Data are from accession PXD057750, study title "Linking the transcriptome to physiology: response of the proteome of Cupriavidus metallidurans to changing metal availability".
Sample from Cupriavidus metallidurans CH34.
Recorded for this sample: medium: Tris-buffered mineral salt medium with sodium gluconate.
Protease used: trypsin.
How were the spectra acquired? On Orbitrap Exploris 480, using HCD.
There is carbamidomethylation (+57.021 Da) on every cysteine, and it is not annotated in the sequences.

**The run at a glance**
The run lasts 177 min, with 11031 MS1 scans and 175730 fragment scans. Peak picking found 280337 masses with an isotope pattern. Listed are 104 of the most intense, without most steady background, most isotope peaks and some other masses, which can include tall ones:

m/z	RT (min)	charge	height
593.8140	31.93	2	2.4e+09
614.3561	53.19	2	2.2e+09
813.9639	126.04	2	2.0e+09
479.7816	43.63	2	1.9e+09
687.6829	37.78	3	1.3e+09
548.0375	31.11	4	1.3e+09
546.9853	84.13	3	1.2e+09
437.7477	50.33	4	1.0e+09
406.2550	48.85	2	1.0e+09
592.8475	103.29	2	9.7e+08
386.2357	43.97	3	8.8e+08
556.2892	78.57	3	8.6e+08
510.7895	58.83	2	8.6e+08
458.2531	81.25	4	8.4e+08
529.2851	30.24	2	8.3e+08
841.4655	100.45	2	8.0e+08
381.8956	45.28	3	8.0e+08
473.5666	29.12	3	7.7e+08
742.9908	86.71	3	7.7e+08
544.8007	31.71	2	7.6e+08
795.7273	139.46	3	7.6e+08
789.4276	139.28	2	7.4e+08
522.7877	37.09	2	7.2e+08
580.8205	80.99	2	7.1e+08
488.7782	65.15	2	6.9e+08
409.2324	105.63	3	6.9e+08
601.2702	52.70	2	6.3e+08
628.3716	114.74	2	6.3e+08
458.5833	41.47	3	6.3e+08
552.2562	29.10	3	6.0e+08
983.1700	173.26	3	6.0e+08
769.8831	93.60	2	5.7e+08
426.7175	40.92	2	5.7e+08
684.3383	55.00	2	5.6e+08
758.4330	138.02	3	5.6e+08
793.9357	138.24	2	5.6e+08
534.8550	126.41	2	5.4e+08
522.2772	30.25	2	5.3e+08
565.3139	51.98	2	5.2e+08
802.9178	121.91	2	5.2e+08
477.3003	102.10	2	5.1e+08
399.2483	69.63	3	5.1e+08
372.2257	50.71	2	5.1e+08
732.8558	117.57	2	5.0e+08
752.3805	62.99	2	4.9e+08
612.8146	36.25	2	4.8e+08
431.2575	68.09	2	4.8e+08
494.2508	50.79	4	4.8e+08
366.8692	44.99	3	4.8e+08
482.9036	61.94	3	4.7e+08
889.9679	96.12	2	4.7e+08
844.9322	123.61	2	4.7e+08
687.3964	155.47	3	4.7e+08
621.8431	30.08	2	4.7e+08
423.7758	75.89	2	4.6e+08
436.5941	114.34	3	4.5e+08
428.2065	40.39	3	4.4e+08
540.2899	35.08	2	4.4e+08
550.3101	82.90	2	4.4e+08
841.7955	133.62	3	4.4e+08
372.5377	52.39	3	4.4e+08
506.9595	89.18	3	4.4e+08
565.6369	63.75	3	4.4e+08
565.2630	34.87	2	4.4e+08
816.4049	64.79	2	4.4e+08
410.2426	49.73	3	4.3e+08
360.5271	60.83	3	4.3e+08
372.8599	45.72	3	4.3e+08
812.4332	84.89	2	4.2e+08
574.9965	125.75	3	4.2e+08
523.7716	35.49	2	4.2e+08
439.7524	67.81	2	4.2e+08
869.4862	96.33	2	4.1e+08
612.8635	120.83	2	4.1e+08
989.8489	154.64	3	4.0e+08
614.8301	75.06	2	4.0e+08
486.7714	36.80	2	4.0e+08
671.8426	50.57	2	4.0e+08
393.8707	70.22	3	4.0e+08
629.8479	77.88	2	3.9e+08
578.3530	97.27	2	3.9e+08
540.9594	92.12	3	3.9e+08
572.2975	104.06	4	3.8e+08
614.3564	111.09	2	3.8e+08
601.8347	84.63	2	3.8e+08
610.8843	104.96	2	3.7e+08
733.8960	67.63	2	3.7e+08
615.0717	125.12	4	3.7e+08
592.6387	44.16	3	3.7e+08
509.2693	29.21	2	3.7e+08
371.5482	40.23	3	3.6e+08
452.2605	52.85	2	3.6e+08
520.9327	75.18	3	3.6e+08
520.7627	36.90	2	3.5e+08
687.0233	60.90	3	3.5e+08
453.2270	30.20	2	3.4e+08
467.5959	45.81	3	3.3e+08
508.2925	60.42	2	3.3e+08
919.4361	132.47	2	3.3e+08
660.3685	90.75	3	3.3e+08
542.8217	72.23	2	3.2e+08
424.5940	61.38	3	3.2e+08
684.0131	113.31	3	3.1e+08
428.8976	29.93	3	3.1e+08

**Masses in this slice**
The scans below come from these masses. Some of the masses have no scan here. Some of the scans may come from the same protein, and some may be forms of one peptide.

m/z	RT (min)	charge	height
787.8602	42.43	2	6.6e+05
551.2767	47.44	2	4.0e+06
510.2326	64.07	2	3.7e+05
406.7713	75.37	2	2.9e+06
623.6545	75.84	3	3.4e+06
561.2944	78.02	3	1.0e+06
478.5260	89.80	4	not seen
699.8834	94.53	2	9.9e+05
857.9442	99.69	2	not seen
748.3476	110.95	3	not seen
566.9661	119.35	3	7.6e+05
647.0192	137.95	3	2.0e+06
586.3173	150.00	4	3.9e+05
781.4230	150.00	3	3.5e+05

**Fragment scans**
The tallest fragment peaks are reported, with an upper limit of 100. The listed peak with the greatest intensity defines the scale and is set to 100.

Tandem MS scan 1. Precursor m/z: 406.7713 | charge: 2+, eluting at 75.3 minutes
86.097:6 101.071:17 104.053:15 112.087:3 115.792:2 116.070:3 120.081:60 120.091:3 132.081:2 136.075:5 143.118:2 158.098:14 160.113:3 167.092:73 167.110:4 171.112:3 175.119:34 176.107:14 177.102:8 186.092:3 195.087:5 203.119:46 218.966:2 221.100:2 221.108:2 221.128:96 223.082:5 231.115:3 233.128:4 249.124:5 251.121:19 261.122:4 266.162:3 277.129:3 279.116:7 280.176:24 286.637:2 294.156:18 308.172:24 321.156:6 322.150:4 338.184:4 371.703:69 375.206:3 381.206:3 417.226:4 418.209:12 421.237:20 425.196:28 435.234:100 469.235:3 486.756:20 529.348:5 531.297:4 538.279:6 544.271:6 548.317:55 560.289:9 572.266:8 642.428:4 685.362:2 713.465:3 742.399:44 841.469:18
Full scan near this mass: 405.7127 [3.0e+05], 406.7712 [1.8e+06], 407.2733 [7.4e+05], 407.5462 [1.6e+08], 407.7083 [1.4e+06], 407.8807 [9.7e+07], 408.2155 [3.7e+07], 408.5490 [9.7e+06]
First choice: VALGLALR
Probability: 0.90
From: Thiamine-monophosphate kinase (thiL, Q1LIV7)
Explained peaks: 86.097 is immonium L/I; 112.087 is immonium R-NH3; 143.118 is a2; 171.112 is b2; 175.119 is y1; 529.348 is y5; 642.428 is y6; 713.465 is y7

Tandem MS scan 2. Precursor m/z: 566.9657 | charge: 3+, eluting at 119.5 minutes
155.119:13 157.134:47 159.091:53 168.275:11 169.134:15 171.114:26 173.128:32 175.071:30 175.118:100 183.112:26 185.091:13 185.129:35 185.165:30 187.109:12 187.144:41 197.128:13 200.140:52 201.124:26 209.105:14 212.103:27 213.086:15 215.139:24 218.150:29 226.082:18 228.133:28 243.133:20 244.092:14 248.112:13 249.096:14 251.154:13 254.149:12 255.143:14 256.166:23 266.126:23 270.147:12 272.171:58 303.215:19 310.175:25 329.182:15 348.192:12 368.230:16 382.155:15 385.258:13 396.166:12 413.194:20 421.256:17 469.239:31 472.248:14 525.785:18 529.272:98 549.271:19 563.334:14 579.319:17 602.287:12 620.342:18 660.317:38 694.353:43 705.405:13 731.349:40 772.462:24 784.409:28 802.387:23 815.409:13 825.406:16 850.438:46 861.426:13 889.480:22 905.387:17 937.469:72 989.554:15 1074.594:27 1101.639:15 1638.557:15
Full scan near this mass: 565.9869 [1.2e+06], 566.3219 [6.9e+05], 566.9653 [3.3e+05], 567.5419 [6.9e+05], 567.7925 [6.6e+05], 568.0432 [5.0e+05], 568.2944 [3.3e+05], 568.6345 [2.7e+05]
First choice: ALAVNLSDLAAMGAEPR
Probability: 0.99
From: Thiamine-monophosphate kinase (thiL, Q1LIV7)
Explained peaks: 157.134 is a2; 175.118 is y1; 185.129 is b2; 255.143 is y2-NH3; 256.166 is b3; 272.171 is y2; 472.248 is y4; 529.272 is y5; 660.317 is y6; 731.349 is y7; 784.409 is b8; 802.387 is y8

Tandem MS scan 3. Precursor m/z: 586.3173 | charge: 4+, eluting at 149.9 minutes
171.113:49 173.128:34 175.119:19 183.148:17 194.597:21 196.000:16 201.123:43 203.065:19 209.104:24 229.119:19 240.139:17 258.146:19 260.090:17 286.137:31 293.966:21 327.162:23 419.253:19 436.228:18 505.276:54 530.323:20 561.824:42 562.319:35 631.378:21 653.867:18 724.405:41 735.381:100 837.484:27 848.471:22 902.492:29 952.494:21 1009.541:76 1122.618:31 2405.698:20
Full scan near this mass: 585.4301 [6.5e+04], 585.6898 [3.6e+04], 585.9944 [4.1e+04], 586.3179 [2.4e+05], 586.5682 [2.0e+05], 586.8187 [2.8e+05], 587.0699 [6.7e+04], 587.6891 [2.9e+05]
First choice: GVAHAALDISDGLIGDLGHILER
Probability: 0.90
From: Thiamine-monophosphate kinase (thiL, Q1LIV7)
Explained peaks: 171.113 is int. VA; 173.128 is int. IS-CO; 175.119 is y1; 201.123 is int. IS; 203.065 is int. SD; 209.104 is int. AH; 229.119 is int. LD; 260.090 is int. SDG; 286.137 is int. DGL; 419.253 is y7++; 436.228 is b5; 505.276 is y9++; 530.323 is y4; 561.824 is y10++; 724.405 is y6; 735.381 is b8; 837.484 is y7; 848.471 is b9; 1009.541 is y9; 1122.618 is y10

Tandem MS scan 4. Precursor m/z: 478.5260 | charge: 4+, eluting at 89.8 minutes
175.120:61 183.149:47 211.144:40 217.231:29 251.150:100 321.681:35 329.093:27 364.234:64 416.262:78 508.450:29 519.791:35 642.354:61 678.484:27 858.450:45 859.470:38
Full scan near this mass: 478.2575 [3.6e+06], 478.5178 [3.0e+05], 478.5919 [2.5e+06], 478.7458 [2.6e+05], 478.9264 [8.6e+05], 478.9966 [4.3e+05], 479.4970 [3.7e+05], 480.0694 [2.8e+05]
First choice: LHLPLTHVGSITPEAGLR
Probability: 0.90
From: Thiamine-monophosphate kinase (thiL, Q1LIV7)
Explained peaks: 175.120 is y1; 183.149 is int. LP-CO; 211.144 is int. LP; 251.150 is b2; 321.681 is y6++; 364.234 is b3; 416.262 is y4; 642.354 is y6

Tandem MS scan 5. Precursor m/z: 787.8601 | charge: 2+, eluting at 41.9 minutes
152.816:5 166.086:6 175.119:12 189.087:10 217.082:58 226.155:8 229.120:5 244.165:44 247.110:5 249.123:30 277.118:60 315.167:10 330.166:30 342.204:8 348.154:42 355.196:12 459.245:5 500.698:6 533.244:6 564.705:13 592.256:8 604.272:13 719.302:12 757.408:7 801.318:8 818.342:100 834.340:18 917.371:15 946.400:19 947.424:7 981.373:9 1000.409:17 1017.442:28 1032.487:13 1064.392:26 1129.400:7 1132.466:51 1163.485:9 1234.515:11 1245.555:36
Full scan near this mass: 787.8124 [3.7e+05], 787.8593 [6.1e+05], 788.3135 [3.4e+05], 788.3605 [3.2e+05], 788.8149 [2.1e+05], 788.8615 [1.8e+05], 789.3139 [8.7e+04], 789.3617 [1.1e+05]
First choice: SEILDAQPEECQR
Probability: 0.99
From: Thiamine-monophosphate kinase (thiL, Q1LIV7)
Explained peaks: 175.119 is y1; 189.087 is a2; 217.082 is b2; 229.120 is int. LD; 330.166 is b3; 342.204 is int. ILD; 592.256 is y4; 801.318 is y6-NH3; 818.342 is y6; 946.400 is y7; 1000.409 is y8-NH3; 1017.442 is y8; 1132.466 is y9; 1245.555 is y10

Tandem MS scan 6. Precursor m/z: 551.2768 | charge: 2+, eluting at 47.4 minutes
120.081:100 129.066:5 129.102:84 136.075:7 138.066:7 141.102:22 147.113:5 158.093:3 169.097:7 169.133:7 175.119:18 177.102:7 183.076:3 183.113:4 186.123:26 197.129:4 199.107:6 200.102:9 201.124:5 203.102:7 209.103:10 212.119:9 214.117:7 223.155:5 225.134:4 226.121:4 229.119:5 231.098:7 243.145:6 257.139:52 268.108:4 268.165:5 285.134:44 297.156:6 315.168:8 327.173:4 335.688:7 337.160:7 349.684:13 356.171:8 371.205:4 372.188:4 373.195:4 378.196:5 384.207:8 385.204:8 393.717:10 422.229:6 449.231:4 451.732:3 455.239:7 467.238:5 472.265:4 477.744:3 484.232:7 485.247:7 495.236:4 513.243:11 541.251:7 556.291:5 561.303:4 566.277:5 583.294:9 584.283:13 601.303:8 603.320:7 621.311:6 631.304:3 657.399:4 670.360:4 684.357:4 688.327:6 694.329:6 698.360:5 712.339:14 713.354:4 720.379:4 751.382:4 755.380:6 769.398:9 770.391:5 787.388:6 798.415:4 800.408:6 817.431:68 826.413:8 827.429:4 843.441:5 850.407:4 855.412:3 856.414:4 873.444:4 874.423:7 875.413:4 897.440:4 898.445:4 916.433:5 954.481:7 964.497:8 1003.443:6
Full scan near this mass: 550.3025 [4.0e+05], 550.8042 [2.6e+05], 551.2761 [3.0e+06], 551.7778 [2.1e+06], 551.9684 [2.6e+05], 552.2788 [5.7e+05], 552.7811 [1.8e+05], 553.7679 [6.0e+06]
First choice: HFFPDVSPR
Probability: 0.40
Next best: another sequence or form (confidence 0.60)
From: Thiamine-monophosphate kinase (thiL, Q1LIV7), if the peptide is right
Explained peaks: 120.081 is immonium F; 158.093 is y1-NH3; 175.119 is y1; 257.139 is a2; 285.134 is b2; 327.173 is y6-NH3++; 335.688 is y6++; 372.188 is b6++; 670.360 is y6; 800.408 is y7-NH3; 817.431 is y7; 964.497 is y8

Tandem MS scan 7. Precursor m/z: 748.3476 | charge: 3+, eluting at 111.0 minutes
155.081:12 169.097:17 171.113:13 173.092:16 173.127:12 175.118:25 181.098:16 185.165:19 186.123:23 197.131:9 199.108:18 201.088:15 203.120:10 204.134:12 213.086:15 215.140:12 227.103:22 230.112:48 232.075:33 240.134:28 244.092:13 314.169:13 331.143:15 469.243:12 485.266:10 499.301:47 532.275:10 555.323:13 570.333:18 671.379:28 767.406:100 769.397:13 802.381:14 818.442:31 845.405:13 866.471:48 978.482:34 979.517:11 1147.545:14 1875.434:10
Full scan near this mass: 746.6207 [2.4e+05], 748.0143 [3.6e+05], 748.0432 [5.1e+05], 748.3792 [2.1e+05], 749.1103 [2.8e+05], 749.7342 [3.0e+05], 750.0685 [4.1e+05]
First choice: ACVLAGGDDYELCFTAPVGAR via the M+1 peak
Probability: 0.90
From: Thiamine-monophosphate kinase (thiL, Q1LIV7)
Explained peaks: 175.118 is y1; 232.075 is b2; 331.143 is b3; 499.301 is y5; 570.333 is y6; 671.379 is y7; 818.442 is y8; 978.482 is y9

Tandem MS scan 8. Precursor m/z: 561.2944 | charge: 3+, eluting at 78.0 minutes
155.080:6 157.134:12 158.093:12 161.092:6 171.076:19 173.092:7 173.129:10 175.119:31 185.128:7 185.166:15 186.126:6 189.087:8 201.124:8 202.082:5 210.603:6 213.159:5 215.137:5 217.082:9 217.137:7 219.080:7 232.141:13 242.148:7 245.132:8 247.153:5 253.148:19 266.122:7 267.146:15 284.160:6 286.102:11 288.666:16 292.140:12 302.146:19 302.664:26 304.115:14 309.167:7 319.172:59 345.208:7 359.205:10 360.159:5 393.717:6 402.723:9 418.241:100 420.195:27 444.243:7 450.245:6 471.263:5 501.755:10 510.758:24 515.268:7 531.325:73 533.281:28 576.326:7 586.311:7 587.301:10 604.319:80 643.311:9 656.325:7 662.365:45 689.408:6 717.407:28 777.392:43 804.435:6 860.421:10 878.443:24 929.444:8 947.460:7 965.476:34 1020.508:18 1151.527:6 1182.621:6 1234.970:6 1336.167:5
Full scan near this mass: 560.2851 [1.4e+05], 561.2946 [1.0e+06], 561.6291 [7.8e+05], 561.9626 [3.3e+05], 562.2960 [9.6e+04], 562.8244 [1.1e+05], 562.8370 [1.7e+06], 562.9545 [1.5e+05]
First choice: PGHQLAISTDMLVSGR
Probability: 0.99
From: Thiamine-monophosphate kinase (thiL, Q1LIV7)
Explained peaks: 155.080 is b2; 157.134 is int. LA-CO; 158.093 is y1-NH3; 161.092 is int. ST-CO; 171.076 is int. ST-H2O; 173.129 is int. IS-CO; 175.119 is y1; 185.128 is int. LA; 185.166 is int. LV-CO; 189.087 is int. ST; 201.124 is int. IS; 210.603 is b4++; 213.159 is int. LV; 217.082 is int. TD; 217.137 is int. ML-CO; 232.141 is y2; 242.148 is int. QL; 245.132 is int. ML; 266.122 is int. HQ; 267.146 is b5++; 286.102 is int. STD-H2O; 292.140 is b3; 302.146 is y3-NH3; 302.664 is b6++; 304.115 is int. STD; 319.172 is y3; 359.205 is b7++; 360.159 is int. DML; 393.717 is b8-H2O++; 402.723 is b8++; 418.241 is y4; 420.195 is b4; 444.243 is b9-H2O++; 450.245 is int. HQLA; 501.755 is b10-H2O++; 510.758 is b10++; 515.268 is b5-H2O; 531.325 is y5; 533.281 is b5; 576.326 is a6; 586.311 is b6-H2O; 604.319 is b6; 662.365 is y6; 689.408 is a7; 717.407 is b7; 777.392 is y7; 804.435 is b8; 860.421 is y8-H2O; 878.443 is y8; 947.460 is y9-H2O; 965.476 is y9; 1020.508 is b10

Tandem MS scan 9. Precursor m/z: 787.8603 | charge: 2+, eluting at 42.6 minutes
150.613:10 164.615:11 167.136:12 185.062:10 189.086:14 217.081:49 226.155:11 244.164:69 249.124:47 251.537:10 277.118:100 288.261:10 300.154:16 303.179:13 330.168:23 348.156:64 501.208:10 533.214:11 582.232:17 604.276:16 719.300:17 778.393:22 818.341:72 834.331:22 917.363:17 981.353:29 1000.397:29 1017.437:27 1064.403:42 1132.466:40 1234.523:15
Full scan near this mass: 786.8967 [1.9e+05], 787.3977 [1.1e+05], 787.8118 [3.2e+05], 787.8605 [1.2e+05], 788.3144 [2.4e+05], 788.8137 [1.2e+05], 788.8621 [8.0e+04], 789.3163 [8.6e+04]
The same precursor as scan 5. Recurring here: that scan's b2, b3, y6, y8 and y9.
First choice: SEILDAQPEECQR
Probability: 0.99
From: Thiamine-monophosphate kinase (thiL, Q1LIV7)
Explained peaks: 189.086 is a2; 217.081 is b2; 300.154 is int. LDA; 303.179 is y2; 330.168 is b3; 818.341 is y6; 1017.437 is y8; 1132.466 is y9
Likely interfering peptide: FEAVM[+15.9949]M[+15.9949]DDACEPK (2+), giving 244.164 is y2; 277.118 is b2; 348.156 is b3; 604.276 is y5; 719.300 is y6; 834.331 is y7

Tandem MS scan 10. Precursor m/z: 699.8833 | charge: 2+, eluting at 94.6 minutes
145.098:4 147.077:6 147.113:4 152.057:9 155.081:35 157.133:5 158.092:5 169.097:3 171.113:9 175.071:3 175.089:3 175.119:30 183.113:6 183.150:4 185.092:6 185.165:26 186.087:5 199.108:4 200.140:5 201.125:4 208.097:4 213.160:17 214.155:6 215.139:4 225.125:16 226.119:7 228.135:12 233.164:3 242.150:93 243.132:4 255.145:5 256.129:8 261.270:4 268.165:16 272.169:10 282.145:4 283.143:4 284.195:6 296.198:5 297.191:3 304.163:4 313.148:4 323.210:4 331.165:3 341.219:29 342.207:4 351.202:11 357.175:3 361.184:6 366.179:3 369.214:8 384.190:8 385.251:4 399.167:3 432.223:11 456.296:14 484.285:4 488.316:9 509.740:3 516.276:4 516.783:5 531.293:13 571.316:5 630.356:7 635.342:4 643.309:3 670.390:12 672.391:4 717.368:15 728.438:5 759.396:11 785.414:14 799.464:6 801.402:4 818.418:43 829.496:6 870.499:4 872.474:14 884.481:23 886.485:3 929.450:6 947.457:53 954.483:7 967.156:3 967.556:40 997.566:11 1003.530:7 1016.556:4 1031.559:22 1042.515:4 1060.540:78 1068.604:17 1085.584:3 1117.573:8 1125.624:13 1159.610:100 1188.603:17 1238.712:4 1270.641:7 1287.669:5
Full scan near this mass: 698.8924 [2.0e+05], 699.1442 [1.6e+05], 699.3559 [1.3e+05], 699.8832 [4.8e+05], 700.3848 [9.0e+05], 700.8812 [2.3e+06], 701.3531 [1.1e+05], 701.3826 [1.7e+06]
First choice: SSVGAIVDVDALPR
Probability: 0.99
From: Thiamine-monophosphate kinase (thiL, Q1LIV7)
Explained peaks: 147.077 is a2; 158.092 is y1-NH3; 175.071 is b2; 175.119 is y1; 255.145 is y2-NH3; 256.129 is b3-H2O; 272.169 is y2; 313.148 is b4-H2O; 331.165 is b4; 384.190 is b5-H2O; 385.251 is y3; 456.296 is y4; 571.316 is y5; 670.390 is y6; 785.414 is y7; 884.481 is y8; 997.566 is y9; 1068.604 is y10; 1125.624 is y11
Likely interfering peptide: IVANMLEVAGVER (2+), giving 213.160 is b2; 284.195 is b3; 304.163 is y2; 630.356 is y6; 759.396 is y7; 1003.530 is y9; 1117.573 is y10; 1188.603 is y11; 1287.669 is y12

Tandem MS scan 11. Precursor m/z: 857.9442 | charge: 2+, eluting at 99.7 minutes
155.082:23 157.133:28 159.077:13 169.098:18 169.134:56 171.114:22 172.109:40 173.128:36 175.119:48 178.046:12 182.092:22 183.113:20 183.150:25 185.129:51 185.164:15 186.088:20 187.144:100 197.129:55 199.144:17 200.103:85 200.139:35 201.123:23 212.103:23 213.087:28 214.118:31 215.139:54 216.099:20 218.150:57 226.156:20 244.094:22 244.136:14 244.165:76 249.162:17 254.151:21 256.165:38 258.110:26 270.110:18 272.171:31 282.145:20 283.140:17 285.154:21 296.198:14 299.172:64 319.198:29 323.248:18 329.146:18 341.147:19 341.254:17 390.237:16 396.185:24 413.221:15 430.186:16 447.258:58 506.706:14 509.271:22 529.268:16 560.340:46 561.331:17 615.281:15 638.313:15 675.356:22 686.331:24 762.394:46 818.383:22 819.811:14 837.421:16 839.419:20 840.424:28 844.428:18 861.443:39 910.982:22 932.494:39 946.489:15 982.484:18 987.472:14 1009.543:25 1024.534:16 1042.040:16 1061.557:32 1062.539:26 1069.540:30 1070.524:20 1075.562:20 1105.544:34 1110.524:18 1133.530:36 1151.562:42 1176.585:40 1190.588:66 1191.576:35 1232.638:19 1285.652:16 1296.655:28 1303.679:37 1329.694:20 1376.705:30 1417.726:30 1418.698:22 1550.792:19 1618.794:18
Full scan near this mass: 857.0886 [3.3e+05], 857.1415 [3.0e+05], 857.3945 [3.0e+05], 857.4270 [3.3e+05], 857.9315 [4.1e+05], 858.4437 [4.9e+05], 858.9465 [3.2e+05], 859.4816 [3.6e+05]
Compared with scan 2, this peptide measures about 16.00 Da heavier. Recurring here: that scan's b2, b3, y1, y2 and y5. Shifted by that mass: scan 2's y8 to 818.383.
First choice: ALAVNLSDLAAM[+15.9949]GAEPR
Probability: 0.90
From: Thiamine-monophosphate kinase (thiL, Q1LIV7)
Explained peaks: 157.133 is a2; 175.119 is y1; 185.129 is b2; 256.165 is b3; 272.171 is y2; 529.268 is y5; 818.383 is y8; 1133.530 is y11; 1296.655 is b14-H2O

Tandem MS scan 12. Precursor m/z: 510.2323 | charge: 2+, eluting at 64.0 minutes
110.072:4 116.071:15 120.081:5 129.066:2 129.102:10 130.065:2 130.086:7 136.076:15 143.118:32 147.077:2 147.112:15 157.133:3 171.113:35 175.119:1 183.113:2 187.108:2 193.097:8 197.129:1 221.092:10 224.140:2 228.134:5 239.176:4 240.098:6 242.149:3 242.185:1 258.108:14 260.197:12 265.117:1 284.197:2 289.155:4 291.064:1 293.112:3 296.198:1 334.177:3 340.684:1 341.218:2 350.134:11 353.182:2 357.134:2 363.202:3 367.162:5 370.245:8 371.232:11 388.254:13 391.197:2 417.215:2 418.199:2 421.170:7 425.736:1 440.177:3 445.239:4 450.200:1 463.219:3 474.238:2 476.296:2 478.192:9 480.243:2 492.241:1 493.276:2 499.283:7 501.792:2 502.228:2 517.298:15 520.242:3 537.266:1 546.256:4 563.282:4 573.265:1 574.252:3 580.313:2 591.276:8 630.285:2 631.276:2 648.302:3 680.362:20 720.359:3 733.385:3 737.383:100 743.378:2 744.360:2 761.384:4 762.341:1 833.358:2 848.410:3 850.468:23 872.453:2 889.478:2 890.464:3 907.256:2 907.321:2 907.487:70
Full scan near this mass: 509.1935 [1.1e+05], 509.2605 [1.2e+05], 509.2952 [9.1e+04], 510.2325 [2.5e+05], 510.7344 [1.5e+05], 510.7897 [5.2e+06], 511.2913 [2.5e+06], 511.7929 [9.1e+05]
First choice: no reliable match

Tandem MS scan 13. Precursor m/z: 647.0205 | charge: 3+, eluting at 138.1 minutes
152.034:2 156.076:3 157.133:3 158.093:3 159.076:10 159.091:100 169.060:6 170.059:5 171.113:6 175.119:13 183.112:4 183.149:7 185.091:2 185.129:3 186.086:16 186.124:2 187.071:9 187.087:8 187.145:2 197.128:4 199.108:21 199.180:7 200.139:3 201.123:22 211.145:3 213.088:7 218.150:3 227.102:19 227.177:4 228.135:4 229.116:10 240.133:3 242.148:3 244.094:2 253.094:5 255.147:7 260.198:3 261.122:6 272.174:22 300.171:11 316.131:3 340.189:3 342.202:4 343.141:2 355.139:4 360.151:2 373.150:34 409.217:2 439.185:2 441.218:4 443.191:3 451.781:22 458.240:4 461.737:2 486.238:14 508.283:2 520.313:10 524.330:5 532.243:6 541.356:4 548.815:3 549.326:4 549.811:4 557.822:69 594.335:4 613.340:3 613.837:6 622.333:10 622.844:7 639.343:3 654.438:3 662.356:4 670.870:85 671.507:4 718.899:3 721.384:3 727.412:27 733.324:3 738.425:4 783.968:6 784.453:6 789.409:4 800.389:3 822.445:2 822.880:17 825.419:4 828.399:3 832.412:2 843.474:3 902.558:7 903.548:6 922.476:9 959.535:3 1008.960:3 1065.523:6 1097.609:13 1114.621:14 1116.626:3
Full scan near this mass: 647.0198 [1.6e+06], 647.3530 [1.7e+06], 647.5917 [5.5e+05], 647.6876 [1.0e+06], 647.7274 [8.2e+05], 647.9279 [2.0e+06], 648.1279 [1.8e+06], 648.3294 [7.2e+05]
First choice: GEWLLPEPDFTLIRPR
Probability: 0.99
From: Thiamine-monophosphate kinase (thiL, Q1LIV7)
Explained peaks: 158.093 is y1-NH3; 159.076 is a2; 159.091 is immonium W; 169.060 is b2-H2O; 175.119 is y1; 183.149 is int. LP-CO; 185.091 is int. PD-CO; 187.071 is b2; 199.108 is int. PE-CO; 199.180 is int. LL-CO; 211.145 is int. LP; 213.088 is int. PD; 227.102 is int. PE; 227.177 is int. LL; 255.147 is y2-NH3; 272.174 is y2; 300.171 is int. WL; 316.131 is int. EW; 340.189 is int. LPE; 355.139 is b3-H2O; 373.150 is b3; 439.185 is int. PEPD; 451.781 is y7++; 458.240 is a4; 486.238 is b4; 524.330 is y4-NH3; 541.356 is y4; 548.815 is y9-H2O++; 557.822 is y9++; 613.340 is y10-H2O++; 613.837 is y10-NH3++; 654.438 is y5; 662.356 is y11-NH3++; 670.870 is y11++; 718.899 is y12-NH3++; 727.412 is y12++; 825.419 is b7; 902.558 is y7; 922.476 is b8; 1097.609 is y9-NH3; 1114.621 is y9

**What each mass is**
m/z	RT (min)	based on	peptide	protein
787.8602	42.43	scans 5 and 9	SEILDAQPEECQR	thiL
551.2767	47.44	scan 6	HFFPDVSPR (only a guess)	thiL, if the peptide is right
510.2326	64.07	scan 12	unknown	-
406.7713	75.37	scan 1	VALGLALR	thiL
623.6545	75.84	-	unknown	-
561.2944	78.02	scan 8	PGHQLAISTDMLVSGR	thiL
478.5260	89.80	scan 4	LHLPLTHVGSITPEAGLR	thiL
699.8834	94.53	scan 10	SSVGAIVDVDALPR	thiL
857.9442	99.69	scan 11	ALAVNLSDLAAM[+15.9949]GAEPR	thiL
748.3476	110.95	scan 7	ACVLAGGDDYELCFTAPVGAR via the M+1 peak	thiL
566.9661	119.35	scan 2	ALAVNLSDLAAMGAEPR	thiL
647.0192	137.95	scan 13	GEWLLPEPDFTLIRPR	thiL
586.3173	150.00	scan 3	GVAHAALDISDGLIGDLGHILER	thiL
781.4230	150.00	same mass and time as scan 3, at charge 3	GVAHAALDISDGLIGDLGHILER	thiL

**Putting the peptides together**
- Scans 1, 2, 3, 4, 5, 7, 8, 9, 10, 11 and 13: 9 peptides of Thiamine-monophosphate kinase (thiL, Q1LIV7). These scans cover residues 40-55, 70-86, 175-190, 198-276 and 286-303 of its 325 residues. Scan 6 may belong here too.